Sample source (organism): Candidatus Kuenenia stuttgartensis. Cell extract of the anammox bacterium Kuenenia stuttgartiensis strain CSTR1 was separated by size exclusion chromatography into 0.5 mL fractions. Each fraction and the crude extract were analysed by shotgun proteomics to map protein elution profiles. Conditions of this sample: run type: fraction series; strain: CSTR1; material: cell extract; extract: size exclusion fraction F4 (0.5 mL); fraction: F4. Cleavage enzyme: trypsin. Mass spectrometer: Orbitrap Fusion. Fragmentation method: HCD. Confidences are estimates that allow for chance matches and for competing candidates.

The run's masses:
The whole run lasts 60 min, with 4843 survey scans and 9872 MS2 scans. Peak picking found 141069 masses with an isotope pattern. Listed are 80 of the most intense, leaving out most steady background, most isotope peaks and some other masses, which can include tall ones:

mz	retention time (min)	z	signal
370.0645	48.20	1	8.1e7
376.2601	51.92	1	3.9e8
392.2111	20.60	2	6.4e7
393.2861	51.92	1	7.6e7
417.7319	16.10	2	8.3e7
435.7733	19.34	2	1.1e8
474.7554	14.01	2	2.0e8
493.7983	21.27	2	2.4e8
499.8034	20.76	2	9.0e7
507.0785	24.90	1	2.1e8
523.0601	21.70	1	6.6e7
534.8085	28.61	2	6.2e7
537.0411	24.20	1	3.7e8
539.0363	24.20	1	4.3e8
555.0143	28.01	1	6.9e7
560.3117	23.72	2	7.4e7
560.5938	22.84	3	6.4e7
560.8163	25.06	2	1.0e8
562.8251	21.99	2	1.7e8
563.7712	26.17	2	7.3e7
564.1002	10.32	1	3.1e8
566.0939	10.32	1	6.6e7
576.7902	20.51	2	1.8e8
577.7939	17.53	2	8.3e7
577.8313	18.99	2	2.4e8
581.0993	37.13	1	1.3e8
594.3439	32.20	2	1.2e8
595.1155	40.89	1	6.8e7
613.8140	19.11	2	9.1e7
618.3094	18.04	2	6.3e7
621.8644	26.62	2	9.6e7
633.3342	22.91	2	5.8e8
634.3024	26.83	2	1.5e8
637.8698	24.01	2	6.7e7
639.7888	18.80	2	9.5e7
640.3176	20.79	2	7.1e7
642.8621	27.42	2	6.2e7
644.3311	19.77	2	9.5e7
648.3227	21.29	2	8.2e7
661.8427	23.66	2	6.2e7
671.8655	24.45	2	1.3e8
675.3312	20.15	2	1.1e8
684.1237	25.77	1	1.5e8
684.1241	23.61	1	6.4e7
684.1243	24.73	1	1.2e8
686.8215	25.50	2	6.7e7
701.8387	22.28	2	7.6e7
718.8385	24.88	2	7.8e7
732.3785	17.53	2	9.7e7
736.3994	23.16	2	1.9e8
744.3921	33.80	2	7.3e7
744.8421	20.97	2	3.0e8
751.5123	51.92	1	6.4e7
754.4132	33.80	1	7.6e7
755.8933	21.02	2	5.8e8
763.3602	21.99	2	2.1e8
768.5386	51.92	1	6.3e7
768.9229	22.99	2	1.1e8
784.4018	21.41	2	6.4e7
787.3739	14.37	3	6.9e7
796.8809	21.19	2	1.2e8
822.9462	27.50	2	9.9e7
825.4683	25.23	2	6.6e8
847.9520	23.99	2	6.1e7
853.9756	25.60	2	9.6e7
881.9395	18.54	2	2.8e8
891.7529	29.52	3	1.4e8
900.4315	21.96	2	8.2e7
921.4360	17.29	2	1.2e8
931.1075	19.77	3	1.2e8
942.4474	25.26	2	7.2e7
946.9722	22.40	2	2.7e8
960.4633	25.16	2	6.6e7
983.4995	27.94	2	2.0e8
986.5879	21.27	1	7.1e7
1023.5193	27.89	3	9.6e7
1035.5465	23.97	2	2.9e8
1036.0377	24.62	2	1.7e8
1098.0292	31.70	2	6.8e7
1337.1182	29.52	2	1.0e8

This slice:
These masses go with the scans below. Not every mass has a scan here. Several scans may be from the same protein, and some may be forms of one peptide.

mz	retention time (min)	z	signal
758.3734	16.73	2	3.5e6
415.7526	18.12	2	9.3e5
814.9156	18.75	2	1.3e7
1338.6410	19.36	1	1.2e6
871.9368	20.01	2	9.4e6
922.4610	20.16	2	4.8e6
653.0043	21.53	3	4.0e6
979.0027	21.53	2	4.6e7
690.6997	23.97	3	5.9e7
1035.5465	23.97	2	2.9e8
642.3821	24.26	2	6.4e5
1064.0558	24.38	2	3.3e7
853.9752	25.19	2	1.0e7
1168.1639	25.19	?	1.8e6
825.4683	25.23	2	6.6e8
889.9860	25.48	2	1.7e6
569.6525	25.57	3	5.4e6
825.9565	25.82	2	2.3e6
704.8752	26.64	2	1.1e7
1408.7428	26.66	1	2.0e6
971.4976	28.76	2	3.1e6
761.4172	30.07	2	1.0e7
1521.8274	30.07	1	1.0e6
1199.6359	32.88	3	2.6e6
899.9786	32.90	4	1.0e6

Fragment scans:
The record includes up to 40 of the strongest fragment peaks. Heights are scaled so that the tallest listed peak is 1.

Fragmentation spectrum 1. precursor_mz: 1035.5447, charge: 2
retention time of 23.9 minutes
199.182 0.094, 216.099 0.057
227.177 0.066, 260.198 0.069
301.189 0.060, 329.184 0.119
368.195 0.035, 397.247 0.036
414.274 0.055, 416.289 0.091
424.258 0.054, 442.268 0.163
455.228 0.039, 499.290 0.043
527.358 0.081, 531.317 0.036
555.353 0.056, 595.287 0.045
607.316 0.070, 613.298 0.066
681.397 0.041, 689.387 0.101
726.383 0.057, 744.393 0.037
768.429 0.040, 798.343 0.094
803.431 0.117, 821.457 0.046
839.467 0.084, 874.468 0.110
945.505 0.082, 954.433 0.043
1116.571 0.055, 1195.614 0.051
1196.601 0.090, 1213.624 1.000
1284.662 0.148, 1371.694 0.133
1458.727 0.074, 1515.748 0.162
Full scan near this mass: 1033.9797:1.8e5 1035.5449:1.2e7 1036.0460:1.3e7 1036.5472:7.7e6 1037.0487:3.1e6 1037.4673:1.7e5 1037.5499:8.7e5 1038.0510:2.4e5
Suggested sequence: LITGGLGSSAPGNAANGTDGVLK
Estimated probability: 0.99
Next best: none in contention
Source protein: S-layer protein (KsCSTR_09970, A0A6G7GLF5, Kuenenia stuttgartiensis)
Peak identities: y13 1213.624 | b5 442.268 | y17 1515.748 | y14 1284.662 | y15 1371.694 | int ITGG 329.184 | y8 803.431 | y9 874.468 | y7 689.387 | a2 199.182 | y4 416.289 | y13-NH3 1196.601 | b10-H2O 839.467 | y10 945.505 | a6 527.358 | y16 1458.727 | y13++ 607.316 | y2 260.198 | b2 227.177 | int TGG 216.099 | b6 555.353 | y12 1116.571 | a5 414.274 | b5-H2O 424.258 | y13-H2O 1195.614 | b8-H2O 681.397 | b9-H2O 768.429 | y5 531.317

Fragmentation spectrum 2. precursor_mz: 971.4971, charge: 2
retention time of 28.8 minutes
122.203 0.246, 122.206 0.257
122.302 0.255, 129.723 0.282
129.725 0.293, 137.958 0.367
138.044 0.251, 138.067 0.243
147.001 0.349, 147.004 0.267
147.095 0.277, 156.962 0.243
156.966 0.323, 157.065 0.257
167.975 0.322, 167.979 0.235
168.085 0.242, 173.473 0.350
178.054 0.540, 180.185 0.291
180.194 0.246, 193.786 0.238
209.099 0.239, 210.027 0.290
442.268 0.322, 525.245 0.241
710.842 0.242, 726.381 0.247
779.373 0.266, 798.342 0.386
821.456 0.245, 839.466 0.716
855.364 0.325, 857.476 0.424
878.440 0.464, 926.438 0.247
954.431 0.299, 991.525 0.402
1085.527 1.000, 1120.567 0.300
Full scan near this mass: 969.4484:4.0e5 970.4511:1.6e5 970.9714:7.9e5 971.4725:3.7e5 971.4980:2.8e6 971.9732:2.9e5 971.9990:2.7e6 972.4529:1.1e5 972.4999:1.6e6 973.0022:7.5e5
Suggested sequence: LITGGLGSSAPGNAANGTDGVL
Estimated probability: 0.60
Next best: none in contention
Source protein: S-layer protein (KsCSTR_09970, A0A6G7GLF5, Kuenenia stuttgartiensis), if the peptide is right
Peak identities: y12 1085.527 | b10-H2O 839.466 | b10 857.476 | b5 442.268

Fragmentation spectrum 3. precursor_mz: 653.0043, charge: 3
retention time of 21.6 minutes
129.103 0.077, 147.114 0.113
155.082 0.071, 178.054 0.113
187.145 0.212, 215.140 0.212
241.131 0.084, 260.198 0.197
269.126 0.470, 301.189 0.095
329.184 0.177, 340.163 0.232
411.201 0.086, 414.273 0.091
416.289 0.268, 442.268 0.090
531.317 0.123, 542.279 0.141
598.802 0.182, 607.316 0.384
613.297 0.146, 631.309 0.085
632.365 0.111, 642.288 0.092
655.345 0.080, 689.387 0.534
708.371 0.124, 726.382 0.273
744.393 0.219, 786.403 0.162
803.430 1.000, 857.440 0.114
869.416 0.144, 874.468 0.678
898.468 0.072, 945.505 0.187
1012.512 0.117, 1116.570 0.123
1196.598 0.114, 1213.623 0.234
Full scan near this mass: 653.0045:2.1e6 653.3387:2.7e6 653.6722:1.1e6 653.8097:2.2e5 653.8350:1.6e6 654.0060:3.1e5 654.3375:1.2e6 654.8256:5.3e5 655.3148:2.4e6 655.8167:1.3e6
Against scan 1, the neutral mass is about 113.08 Da lighter. The peaks in common include scan 1's y5, y7, y8, y9, y10, y12, y13 and y13++. Shifted by that mass: that scan's b5 to 329.184 (b4 here), b6 to 442.268 (b5 here).
Suggested sequence: ITGGLGSSAPGNAANGTDGVLK
Estimated probability: 0.99
Next best: none in contention
Source protein: S-layer protein (KsCSTR_09970, A0A6G7GLF5, Kuenenia stuttgartiensis)
Peak identities: y8 803.430 | y9 874.468 | y7 689.387 | int PGN 269.126 | y13++ 607.316 | b9-H2O 726.382 | y4 416.289 | y13 1213.623 | int APGN 340.163 | b9 744.393 | b2 215.140 | a2 187.145 | y2 260.198 | y10 945.505 | y13-NH3++ 598.802 | b4 329.184 | y8-NH3 786.403 | y5 531.317 | y12 1116.570 | b12 1012.512 | y9-NH3 857.440 | y13-NH3 1196.598 | y1 147.114 | y6 632.365 | a4 301.189 | a5 414.273 | b5 442.268 | int PGNAA 411.201 | b8-H2O 655.345 | y1-H2O 129.103 | b11 898.468 | int PG 155.082

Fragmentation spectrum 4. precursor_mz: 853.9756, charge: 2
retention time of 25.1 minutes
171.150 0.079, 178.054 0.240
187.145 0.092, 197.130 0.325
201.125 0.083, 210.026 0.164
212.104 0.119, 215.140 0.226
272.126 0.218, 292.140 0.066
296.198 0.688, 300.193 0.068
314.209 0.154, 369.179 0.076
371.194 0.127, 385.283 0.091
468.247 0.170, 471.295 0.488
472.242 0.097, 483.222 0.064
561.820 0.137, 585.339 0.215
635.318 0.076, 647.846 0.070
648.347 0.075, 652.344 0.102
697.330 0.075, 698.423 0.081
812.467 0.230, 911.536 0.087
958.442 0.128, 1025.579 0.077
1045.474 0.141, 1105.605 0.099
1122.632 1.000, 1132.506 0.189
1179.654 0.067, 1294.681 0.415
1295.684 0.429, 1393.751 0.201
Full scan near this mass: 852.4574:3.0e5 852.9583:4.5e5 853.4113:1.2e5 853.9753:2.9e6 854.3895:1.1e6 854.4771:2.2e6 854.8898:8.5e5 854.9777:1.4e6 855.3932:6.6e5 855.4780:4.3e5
Suggested sequence: ITVVD[Carbamidomethyl]PNVNLNPNLK
Estimated probability: 0.75
Next best: none in contention
Source protein: S-layer protein (KsCSTR_09970, A0A6G7GLF5, Kuenenia stuttgartiensis), if the peptide is right
Peak identities: b3-H2O 296.198 | y4 471.295 | y11 isotope 1295.684 | y11 1294.681 | b2-H2O 197.130 | y7 812.467 | b2 215.140 | int VD[Carbamidomethyl] 272.126 | y5 585.339 | y12 1393.751 | int VVD[Carbamidomethyl]P 468.247 | b3 314.209 | y10++ 561.820 | int VVD[Carbamidomethyl] 371.194 | int PN 212.104 | int PNVNLN 652.344 | int TVVD[Carbamidomethyl] 472.242 | a2 187.145 | y8 911.536 | int TV 201.125 | y6 698.423 | y9 1025.579 | int VD[Carbamidomethyl]P 369.179 | y11++ isotope 648.347 | y11++ 647.846 | int TVV 300.193 | int VD[Carbamidomethyl]PN 483.222

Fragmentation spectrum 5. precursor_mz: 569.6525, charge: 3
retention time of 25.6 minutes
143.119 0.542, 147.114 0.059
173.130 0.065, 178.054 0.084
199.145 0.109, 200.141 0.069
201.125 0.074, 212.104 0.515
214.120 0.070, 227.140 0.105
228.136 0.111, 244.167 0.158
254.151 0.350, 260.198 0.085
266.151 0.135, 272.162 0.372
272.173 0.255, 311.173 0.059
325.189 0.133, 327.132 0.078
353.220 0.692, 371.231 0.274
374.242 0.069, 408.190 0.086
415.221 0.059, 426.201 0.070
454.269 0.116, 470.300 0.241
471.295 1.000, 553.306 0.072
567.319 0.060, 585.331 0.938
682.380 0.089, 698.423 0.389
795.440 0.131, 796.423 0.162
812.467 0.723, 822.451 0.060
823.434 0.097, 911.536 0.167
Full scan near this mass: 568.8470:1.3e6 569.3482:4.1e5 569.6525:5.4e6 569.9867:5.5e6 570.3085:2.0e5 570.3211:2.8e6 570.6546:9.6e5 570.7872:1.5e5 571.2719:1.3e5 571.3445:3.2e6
Suggested sequence: [Carbamidomethyl]-ITVVDPNVNLNPNLK
Estimated probability: 0.75
Next best: none in contention
Source protein: S-layer protein (KsCSTR_09970, A0A6G7GLF5, Kuenenia stuttgartiensis), if the peptide is right
Peak identities: y4 471.295 | b5 585.331 | y7 812.467 | b3-H2O 353.220 | a1 143.119 | int PN 212.104 | y6 698.423 | b2 272.162 | b2-H2O 254.151 | b3 371.231 | b4 470.300 | y8 911.536 | b7 796.423 | a2 244.167 | int LNP 325.189 | y7-NH3 795.440 | y4-NH3 454.269 | int NL 228.136 | int VV 199.145 | b6 682.380 | y2 260.198 | int DPN 327.132 | int TV 201.125 | y10-NH3++ 553.306 | int NV 214.120 | int VDPN 426.201 | int NL-CO 200.141 | y3 374.242 | int TV-CO 173.130 | b5-H2O 567.319 | y1 147.114 | int PNV 311.173 | int TVVD 415.221

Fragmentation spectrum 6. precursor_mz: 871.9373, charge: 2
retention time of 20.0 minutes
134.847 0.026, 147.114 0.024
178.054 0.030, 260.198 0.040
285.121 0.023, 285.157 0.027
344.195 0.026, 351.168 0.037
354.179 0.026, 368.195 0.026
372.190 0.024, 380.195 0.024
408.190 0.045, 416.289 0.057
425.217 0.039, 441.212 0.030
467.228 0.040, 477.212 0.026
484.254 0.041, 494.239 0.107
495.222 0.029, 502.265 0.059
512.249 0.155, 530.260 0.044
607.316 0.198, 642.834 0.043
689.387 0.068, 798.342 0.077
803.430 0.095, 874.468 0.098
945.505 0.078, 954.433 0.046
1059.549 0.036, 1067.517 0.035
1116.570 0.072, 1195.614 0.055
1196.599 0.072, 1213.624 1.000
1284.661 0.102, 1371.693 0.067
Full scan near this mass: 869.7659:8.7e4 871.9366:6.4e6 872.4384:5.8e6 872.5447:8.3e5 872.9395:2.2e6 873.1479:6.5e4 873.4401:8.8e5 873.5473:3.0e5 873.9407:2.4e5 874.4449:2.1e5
Against scan 3, the neutral mass is about 214.13 Da lighter. The peaks in common include scan 3's y4, y7, y8, y9, y10, y12, y13 and y13++. Shifted by that mass: that scan's b9 to 530.260 (b7 here).
Suggested sequence: GGLGSSAPGNAANGTDGVLK
Estimated probability: 0.99
Next best: none in contention
Source protein: S-layer protein (KsCSTR_09970, A0A6G7GLF5, Kuenenia stuttgartiensis)
Peak identities: y13 1213.624 | y13++ 607.316 | b7-H2O 512.249 | y14 1284.661 | y9 874.468 | y8 803.430 | y10 945.505 | y13-NH3 1196.599 | y12 1116.570 | y7 689.387 | y15 1371.693 | a7 502.265 | y4 416.289 | y13-H2O 1195.614 | b7 530.260 | y14++ 642.834 | y2 260.198 | y11 1059.549 | b6-H2O 441.212 | b4 285.157 | b5-H2O 354.179 | a5 344.195 | y1 147.114 | b5 372.190

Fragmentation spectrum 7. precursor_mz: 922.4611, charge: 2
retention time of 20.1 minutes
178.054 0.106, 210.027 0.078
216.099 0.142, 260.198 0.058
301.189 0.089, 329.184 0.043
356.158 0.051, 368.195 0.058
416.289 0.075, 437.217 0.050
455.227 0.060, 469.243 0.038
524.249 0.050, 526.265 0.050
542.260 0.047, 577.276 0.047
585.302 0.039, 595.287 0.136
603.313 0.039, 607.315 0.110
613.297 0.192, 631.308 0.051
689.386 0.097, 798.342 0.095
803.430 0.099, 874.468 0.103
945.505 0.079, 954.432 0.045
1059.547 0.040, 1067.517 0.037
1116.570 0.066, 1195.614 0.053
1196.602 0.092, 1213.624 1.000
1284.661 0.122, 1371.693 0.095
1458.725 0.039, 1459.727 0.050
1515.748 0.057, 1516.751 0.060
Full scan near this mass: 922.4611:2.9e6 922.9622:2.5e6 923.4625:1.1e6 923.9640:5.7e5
Relative to scan 6, this peptide measures about 101.05 Da heavier. Recurring here: scan 6's y9, y10, y11, y12, y13, y13++, y14 and y15. Moved by the same mass: scan 6's b7 to 631.308 (b8 here).
Suggested sequence: TGGLGSSAPGNAANGTDGVLK
Estimated probability: 0.99
Next best: none in contention
Source protein: S-layer protein (KsCSTR_09970, A0A6G7GLF5, Kuenenia stuttgartiensis)
Peak identities: y13 1213.624 | b8-H2O 613.297 | b3 216.099 | y14 1284.661 | y13++ 607.315 | y9 874.468 | y8 803.430 | y7 689.386 | y15 1371.693 | y13-NH3 1196.602 | a4 301.189 | y10 945.505 | y4 416.289 | y12 1116.570 | y17 isotope 1516.751 | b6-H2O 455.227 | y2 260.198 | b5-H2O 368.195 | y17 1515.748 | y13-H2O 1195.614 | b8 631.308 | y16 isotope 1459.727 | b7-H2O 542.260 | b4 329.184 | y11 1059.547 | y16 1458.725 | a8 603.313

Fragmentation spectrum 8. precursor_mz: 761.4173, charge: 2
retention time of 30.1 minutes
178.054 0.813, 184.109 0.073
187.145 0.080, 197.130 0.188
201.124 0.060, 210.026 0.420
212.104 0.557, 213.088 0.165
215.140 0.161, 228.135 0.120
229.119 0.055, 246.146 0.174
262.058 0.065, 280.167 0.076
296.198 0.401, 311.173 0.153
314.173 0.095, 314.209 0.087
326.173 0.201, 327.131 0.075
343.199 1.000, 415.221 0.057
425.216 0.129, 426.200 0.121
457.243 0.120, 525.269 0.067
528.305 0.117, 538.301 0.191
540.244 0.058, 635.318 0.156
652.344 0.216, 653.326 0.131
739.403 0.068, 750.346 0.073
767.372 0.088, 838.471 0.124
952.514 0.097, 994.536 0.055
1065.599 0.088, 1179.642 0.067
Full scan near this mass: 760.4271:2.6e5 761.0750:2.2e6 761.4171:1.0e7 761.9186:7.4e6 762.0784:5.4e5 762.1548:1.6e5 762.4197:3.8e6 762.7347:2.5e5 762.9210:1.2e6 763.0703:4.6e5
Suggested sequence: ITVVDPNVNLNPNL
Estimated probability: 0.99
Next best: none in contention
Source protein: S-layer protein (KsCSTR_09970, A0A6G7GLF5, Kuenenia stuttgartiensis)
Peak identities: y3 343.199 | int PN 212.104 | b3-H2O 296.198 | int PNVNLN 652.344 | y3-NH3 326.173 | int PNVNL 538.301 | b2-H2O 197.130 | y2 246.146 | int DP 213.088 | b2 215.140 | int PNV 311.173 | int PNVN 425.216 | b8 838.471 | int VDPN 426.200 | y4 457.243 | y2-H2O 228.135 | b5 528.305 | b9 952.514 | int VVD 314.173 | b10 1065.599 | b3 314.209 | a2 187.145 | int DPN 327.131 | int PN-CO 184.109 | b7 739.403 | b11 1179.642 | int TV 201.124 | int TVVD 415.221 | y2-NH3 229.119 | y9 994.536

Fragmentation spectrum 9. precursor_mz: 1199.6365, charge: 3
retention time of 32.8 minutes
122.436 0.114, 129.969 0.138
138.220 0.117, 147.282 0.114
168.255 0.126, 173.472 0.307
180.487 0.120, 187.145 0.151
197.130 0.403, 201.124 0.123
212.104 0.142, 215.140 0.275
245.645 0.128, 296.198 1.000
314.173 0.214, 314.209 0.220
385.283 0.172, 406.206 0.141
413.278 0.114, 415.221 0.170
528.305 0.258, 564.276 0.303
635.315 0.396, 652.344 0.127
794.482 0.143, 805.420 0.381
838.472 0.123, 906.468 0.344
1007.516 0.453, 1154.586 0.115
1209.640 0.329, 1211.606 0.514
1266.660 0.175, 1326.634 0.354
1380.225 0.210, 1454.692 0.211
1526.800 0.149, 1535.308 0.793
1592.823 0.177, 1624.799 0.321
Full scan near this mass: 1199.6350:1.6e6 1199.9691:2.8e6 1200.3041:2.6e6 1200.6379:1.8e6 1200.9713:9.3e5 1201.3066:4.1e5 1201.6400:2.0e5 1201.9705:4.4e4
Against scan 8, the neutral mass is about 2075.07 Da heavier. Recurring here: that scan's b2, b3, b5 and b8.
Suggested sequence: ITVVDPNVNLNPNLKEVIGLQDGFTTGLASAGSSR
Estimated probability: 0.99
Next best: none in contention
Source protein: S-layer protein (KsCSTR_09970, A0A6G7GLF5, Kuenenia stuttgartiensis)
Peak identities: b3-H2O 296.198 | y30++ 1535.308 | y13 1211.606 | y11 1007.516 | b2-H2O 197.130 | y7 635.315 | y9 805.420 | y14 1326.634 | y10 906.468 | y24++ 1209.640 | y17 1624.799 | y6 564.276 | b2 215.140 | b5 528.305 | b3 314.209 | int VVD 314.173 | y15 1454.692 | y27++ 1380.225 | y31++ 1592.823 | y25++ 1266.660 | a4 385.283 | int TVVD 415.221 | a2 187.145 | y30-NH3++ 1526.800 | int PN 212.104 | y4 406.206 | int PNVNLN 652.344 | b8 838.472 | int TV 201.124 | y12 1154.586 | b4 413.278

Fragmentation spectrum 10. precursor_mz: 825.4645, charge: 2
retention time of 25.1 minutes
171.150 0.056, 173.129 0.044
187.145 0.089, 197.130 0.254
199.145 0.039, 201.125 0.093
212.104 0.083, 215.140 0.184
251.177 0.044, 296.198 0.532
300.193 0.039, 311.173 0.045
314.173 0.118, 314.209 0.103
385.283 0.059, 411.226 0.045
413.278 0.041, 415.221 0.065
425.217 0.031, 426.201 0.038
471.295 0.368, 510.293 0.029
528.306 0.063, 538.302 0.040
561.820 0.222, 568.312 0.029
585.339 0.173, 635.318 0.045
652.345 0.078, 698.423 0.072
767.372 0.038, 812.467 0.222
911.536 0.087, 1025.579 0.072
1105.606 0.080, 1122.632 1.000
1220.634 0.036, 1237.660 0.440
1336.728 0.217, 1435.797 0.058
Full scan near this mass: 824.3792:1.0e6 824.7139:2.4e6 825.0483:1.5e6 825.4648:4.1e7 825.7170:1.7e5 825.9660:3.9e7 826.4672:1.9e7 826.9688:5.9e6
Against scan 8, the neutral mass is about 128.09 Da heavier. The peaks in common include that scan's b2, b3 and b5. Shifted by that mass: scan 8's y3 to 471.295 (y4 here), y4 to 585.339 (y5 here), y9 to 1122.632 (y10 here).
Suggested sequence: ITVVDPNVNLNPNLK
Estimated probability: 0.99
Next best: none in contention
Source protein: S-layer protein (KsCSTR_09970, A0A6G7GLF5, Kuenenia stuttgartiensis)
Peak identities: y10 1122.632 | b3-H2O 296.198 | y11 1237.660 | y4 471.295 | b2-H2O 197.130 | y10++ 561.820 | y7 812.467 | y12 1336.728 | b2 215.140 | y5 585.339 | int VVD 314.173 | b3 314.209 | int TV 201.125 | a2 187.145 | y8 911.536 | int PN 212.104 | y10-NH3 1105.606 | int PNVNLN 652.345 | y6 698.423 | y9 1025.579 | int TVVD 415.221 | b5 528.306 | a4 385.283 | y13 1435.797 | int VV-CO 171.150 | int PNV 311.173 | int VVDP 411.226 | int TV-CO 173.129 | b4 413.278 | int PNVNL 538.302 | int VV 199.145 | int TVV 300.193 | int VDPN 426.201 | y11-NH3 1220.634 | int PNVN 425.217 | b5-H2O 510.293 | y5-NH3 568.312

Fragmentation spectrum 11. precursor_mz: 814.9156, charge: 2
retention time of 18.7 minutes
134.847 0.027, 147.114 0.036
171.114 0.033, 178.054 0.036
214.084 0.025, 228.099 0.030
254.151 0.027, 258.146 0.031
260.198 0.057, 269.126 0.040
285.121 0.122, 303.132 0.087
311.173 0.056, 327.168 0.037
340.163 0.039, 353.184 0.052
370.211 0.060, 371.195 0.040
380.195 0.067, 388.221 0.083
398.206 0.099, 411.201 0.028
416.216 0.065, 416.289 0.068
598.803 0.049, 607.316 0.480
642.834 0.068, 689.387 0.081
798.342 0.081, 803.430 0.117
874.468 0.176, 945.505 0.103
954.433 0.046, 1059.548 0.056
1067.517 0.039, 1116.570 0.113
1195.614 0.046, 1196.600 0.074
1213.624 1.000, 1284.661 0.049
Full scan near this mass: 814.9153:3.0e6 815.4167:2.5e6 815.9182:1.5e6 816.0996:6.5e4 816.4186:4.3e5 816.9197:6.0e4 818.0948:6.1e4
Against scan 6, the neutral mass is about 114.04 Da lighter. Shared peaks include that scan's y9, y10, y11, y12, y13, y13++, y14 and y14++. Shifted by that mass: that scan's b4 to 171.114 (b2 here), b5 to 258.146 (b3 here), b7 to 416.216 (b5 here).
Suggested sequence: LGSSAPGNAANGTDGVLK
Estimated probability: 0.99
Next best: none in contention
Source protein: S-layer protein (KsCSTR_09970, A0A6G7GLF5, Kuenenia stuttgartiensis)
Peak identities: y13 1213.624 | y13++ 607.316 | y9 874.468 | y8 803.430 | y12 1116.570 | y10 945.505 | b5-H2O 398.206 | int GSSA 303.132 | a5 388.221 | y7 689.387 | y13-NH3 1196.600 | y4 416.289 | y14++ 642.834 | b5 416.216 | y2 260.198 | y11 1059.548 | y14 1284.661 | y13-NH3++ 598.803 | y13-H2O 1195.614 | int PGN 269.126 | int APGN 340.163 | b4-H2O 327.168 | y1 147.114 | b2 171.114 | b3 258.146 | int PGNAA 411.201

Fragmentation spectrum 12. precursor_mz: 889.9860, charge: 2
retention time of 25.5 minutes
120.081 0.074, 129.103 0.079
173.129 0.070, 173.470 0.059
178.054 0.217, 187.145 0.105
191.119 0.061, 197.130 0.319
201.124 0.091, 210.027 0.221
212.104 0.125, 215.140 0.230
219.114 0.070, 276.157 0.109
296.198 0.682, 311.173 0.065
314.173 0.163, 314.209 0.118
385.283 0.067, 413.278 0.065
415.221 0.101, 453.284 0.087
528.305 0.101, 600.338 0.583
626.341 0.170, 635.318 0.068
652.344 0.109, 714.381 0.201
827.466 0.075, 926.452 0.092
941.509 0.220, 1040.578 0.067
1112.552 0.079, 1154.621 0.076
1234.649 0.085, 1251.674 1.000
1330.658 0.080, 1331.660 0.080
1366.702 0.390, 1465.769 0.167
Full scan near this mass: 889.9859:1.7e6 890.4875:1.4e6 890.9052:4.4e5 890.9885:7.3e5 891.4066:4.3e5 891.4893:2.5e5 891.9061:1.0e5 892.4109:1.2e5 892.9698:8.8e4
Relative to scan 10, this peptide measures about 129.04 Da heavier. Recurring here: scan 10's b2, b3, b4 and b5. Moved by the same mass: that scan's y4 to 600.338 (y5 here), y5 to 714.381 (y6 here), y6 to 827.466 (y7 here), y7 to 941.509 (y8 here), y8 to 1040.578 (y9 here).
Suggested sequence: ITVVDPNVNLNPNLKE
Estimated probability: 0.99
Next best: none in contention
Source protein: S-layer protein (KsCSTR_09970, A0A6G7GLF5, Kuenenia stuttgartiensis)
Peak identities: y11 1251.674 | b3-H2O 296.198 | y5 600.338 | y12 1366.702 | b2-H2O 197.130 | b2 215.140 | y8 941.509 | y6 714.381 | y11++ 626.341 | y13 1465.769 | int VVD 314.173 | int PN 212.104 | b3 314.209 | y2 276.157 | int PNVNLN 652.344 | a2 187.145 | b5 528.305 | int TVVD 415.221 | int TV 201.124 | int PNLK 453.284 | y11-NH3 1234.649 | y10 1154.621 | y7 827.466 | int TV-CO 173.129 | y9 1040.578 | a4 385.283 | int PNV 311.173 | b4 413.278

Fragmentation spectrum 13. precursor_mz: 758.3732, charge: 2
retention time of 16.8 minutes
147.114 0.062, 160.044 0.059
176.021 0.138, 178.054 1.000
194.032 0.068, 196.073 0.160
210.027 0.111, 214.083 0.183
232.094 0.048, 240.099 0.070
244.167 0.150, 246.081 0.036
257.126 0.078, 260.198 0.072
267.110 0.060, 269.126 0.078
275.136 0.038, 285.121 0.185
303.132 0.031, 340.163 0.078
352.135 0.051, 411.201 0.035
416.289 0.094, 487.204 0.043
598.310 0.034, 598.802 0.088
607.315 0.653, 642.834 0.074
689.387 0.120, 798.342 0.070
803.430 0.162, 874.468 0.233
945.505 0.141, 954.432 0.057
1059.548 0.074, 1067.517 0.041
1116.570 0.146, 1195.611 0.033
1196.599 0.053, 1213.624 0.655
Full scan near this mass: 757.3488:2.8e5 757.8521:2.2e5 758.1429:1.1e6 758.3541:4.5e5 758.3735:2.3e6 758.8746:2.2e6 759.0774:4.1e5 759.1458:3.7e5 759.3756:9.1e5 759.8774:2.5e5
Compared with scan 11, this peptide measures about 113.08 Da lighter. Recurring here: scan 11's y8, y9, y10, y11, y12, y13, y13++ and y14++. Moved by the same mass: scan 11's b5 to 303.132 (b4 here).
Suggested sequence: GSSAPGNAANGTDGVLK
Estimated probability: 0.99
Next best: none in contention
Source protein: S-layer protein (KsCSTR_09970, A0A6G7GLF5, Kuenenia stuttgartiensis)
Peak identities: y13 1213.624 | y13++ 607.315 | y9 874.468 | b4-H2O 285.121 | b3-H2O 214.083 | y8 803.430 | y12 1116.570 | y10 945.505 | y7 689.387 | y4 416.289 | y13-NH3++ 598.802 | int APGN 340.163 | int PGN 269.126 | int NAA 257.126 | y11 1059.548 | y14++ 642.834 | y2 260.198 | y1 147.114 | y13-NH3 1196.599 | b3 232.094 | a4 275.136 | int PGNAA 411.201 | y13-H2O++ 598.310 | y13-H2O 1195.611 | b4 303.132

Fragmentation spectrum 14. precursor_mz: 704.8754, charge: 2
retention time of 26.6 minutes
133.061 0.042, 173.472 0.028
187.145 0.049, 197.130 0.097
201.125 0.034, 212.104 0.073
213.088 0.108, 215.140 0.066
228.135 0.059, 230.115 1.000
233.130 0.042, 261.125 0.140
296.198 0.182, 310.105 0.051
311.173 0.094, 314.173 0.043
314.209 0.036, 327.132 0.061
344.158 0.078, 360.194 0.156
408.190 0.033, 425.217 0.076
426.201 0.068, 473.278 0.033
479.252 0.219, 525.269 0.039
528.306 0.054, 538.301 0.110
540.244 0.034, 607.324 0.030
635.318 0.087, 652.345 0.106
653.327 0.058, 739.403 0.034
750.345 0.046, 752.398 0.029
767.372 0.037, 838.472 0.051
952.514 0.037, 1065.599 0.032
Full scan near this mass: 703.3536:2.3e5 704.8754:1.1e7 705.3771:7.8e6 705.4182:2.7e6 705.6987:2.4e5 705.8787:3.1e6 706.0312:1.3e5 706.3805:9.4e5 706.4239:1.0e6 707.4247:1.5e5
Compared with scan 8, the neutral mass is about 113.08 Da lighter. Recurring here: that scan's b2, b3, b5, b7, b8, b9 and b10. Moved by the same mass: scan 8's y2 to 133.061 (y1 here), y3 to 230.115 (y2 here), y4 to 344.158 (y3 here).
Suggested sequence: ITVVDPNVNLNPN
Estimated probability: 0.99
Next best: none in contention
Source protein: S-layer protein (KsCSTR_09970, A0A6G7GLF5, Kuenenia stuttgartiensis)
Peak identities: y2 230.115 | b3-H2O 296.198 | int PNVNL 538.301 | y2-NH3 213.088 | int PNVNLN 652.345 | b2-H2O 197.130 | int PNV 311.173 | y3 344.158 | int PNVN 425.217 | y2-H2O 212.104 | int VDPN 426.201 | b2 215.140 | y3-NH3 327.132 | int NL 228.135 | y6-NH3 653.327 | b5 528.306 | b8 838.472 | a2 187.145 | int VVD 314.173 | y1 133.061 | y7-NH3 767.372 | b9 952.514 | b3 314.209 | b7 739.403 | int TV 201.125 | b10 1065.599

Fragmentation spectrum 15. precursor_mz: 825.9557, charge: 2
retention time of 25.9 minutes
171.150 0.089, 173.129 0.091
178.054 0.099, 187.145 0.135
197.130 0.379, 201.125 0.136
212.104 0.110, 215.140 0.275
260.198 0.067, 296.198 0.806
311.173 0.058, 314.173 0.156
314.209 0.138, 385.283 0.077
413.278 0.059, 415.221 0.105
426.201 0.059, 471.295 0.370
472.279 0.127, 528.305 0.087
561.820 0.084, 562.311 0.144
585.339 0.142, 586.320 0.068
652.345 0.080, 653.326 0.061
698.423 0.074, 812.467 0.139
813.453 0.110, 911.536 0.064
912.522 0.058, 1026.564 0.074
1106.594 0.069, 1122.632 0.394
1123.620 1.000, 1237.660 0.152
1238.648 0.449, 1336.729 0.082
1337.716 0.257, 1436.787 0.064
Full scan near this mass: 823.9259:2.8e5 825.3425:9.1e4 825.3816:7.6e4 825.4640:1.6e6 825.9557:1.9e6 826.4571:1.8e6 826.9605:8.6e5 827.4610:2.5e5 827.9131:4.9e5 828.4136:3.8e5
Relative to scan 10, the neutral mass is about 0.98 Da heavier. Shared peaks include that scan's b3, b4, b5, y4, y5, y6, y7 and y8. Moved by the same mass, divided by the ion's charge: that scan's y9 to 1026.564, y10 to 1123.620, y10++ to 562.311, y11 to 1238.648, y12 to 1337.716.
Suggested sequence: ITVVDPN[Deamidated]VNLNPNLK
Estimated probability: 0.65
Next best: ITVVDPNVN[Deamidated]LNPNLK (confidence 0.30)
Positional isomers that this scan does not fully resolve.
Source protein: S-layer protein (KsCSTR_09970, A0A6G7GLF5, Kuenenia stuttgartiensis)
Peak identities under the best match: y10 1123.620 | b3-H2O 296.198 | y11 1238.648 | b2-H2O 197.130 | y4 471.295 | b2 215.140 | y12 1337.716 | int VVD 314.173 | y10++ 562.311 | y5 585.339 | y7 812.467 | b3 314.209 | int TV 201.125 | a2 187.145 | int NP 212.104 | int TVVD 415.221 | int TV-CO 173.129 | b5 528.305 | a4 385.283 | y6 698.423 | y9 1026.564 | y10-NH3 1106.594 | y2 260.198 | y13 1436.787 | y8 911.536 | int PN[Deamidated]VNLN 653.326 | int PN[Deamidated]VN 426.201 | b4 413.278

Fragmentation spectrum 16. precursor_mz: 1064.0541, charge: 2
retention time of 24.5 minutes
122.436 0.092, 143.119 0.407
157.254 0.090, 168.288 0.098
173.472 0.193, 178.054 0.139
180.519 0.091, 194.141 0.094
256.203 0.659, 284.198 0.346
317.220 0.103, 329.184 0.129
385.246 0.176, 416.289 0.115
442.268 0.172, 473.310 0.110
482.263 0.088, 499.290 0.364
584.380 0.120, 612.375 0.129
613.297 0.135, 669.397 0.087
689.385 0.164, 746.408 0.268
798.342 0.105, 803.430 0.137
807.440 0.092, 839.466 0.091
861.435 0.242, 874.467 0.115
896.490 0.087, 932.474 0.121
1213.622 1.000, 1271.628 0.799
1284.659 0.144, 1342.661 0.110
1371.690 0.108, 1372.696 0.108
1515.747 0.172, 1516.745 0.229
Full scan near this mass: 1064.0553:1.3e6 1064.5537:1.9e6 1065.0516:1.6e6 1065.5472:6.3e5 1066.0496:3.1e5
Compared with scan 1, the neutral mass is about 57.02 Da heavier. The peaks in common include scan 1's y4, y7, y8, y9, y13, y14, y15 and y17. Shifted by that mass: that scan's b2 to 284.198, b5 to 499.290, b6 to 612.375.
Suggested sequence: [Carbamidomethyl]-LITGGLGSSAPGNAANGTDGVLK
Estimated probability: 0.75
Next best: none in contention
Source protein: S-layer protein (KsCSTR_09970, A0A6G7GLF5, Kuenenia stuttgartiensis), if the peptide is right
Peak identities: y13 1213.622 | a2 256.203 | a1 143.119 | b5 499.290 | b2 284.198 | y17 isotope 1516.745 | b3 385.246 | b4 442.268 | y17 1515.747 | y7 689.385 | y14 1284.659 | y8 803.430 | int ITGG 329.184 | b6 612.375 | a6 584.380 | y4 416.289 | y9 874.467 | y15 isotope 1372.696 | y15 1371.690 | b7 669.397 | b10-H2O 896.490

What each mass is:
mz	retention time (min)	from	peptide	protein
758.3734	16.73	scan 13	GSSAPGNAANGTDGVLK	S-layer protein (A0A6G7GLF5)
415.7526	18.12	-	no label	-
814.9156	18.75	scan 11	LGSSAPGNAANGTDGVLK	S-layer protein (A0A6G7GLF5)
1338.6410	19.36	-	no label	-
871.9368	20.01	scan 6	GGLGSSAPGNAANGTDGVLK	S-layer protein (A0A6G7GLF5)
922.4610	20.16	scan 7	TGGLGSSAPGNAANGTDGVLK	S-layer protein (A0A6G7GLF5)
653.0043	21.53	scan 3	ITGGLGSSAPGNAANGTDGVLK	S-layer protein (A0A6G7GLF5)
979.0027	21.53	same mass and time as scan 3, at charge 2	ITGGLGSSAPGNAANGTDGVLK	S-layer protein (A0A6G7GLF5)
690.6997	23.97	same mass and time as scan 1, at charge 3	LITGGLGSSAPGNAANGTDGVLK	S-layer protein (A0A6G7GLF5)
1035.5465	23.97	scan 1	LITGGLGSSAPGNAANGTDGVLK	S-layer protein (A0A6G7GLF5)
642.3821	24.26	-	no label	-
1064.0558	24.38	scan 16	[Carbamidomethyl]-LITGGLGSSAPGNAANGTDGVLK (uncertain)	S-layer protein (A0A6G7GLF5), if the peptide is right
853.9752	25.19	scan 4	ITVVD[Carbamidomethyl]PNVNLNPNLK (uncertain)	S-layer protein (A0A6G7GLF5), if the peptide is right
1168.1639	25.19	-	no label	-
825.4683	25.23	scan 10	ITVVDPNVNLNPNLK	S-layer protein (A0A6G7GLF5)
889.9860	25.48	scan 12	ITVVDPNVNLNPNLKE	S-layer protein (A0A6G7GLF5)
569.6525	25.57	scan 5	[Carbamidomethyl]-ITVVDPNVNLNPNLK (uncertain)	S-layer protein (A0A6G7GLF5), if the peptide is right
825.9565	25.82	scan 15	ITVVDPN[Deamidated]VNLNPNLK (site uncertain)	S-layer protein (A0A6G7GLF5)
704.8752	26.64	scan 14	ITVVDPNVNLNPN	S-layer protein (A0A6G7GLF5)
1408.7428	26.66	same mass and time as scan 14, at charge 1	ITVVDPNVNLNPN	S-layer protein (A0A6G7GLF5)
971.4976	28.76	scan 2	LITGGLGSSAPGNAANGTDGVL (uncertain)	S-layer protein (A0A6G7GLF5), if the peptide is right
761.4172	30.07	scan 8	ITVVDPNVNLNPNL	S-layer protein (A0A6G7GLF5)
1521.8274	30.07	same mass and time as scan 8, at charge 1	ITVVDPNVNLNPNL	S-layer protein (A0A6G7GLF5)
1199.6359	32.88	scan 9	ITVVDPNVNLNPNLKEVIGLQDGFTTGLASAGSSR	S-layer protein (A0A6G7GLF5)
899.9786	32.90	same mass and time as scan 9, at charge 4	ITVVDPNVNLNPNLKEVIGLQDGFTTGLASAGSSR	S-layer protein (A0A6G7GLF5)

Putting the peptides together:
- Scans 1, 3, 6, 7, 8, 9, 10, 11, 12, 13, 14 and 15: 11 peptides of S-layer protein (KsCSTR_09970, A0A6G7GLF5, Kuenenia stuttgartiensis). These scans cover residues 139-161 and 219-253 of its 1563 residues. Scans 2, 4, 5 and 16 may belong here too.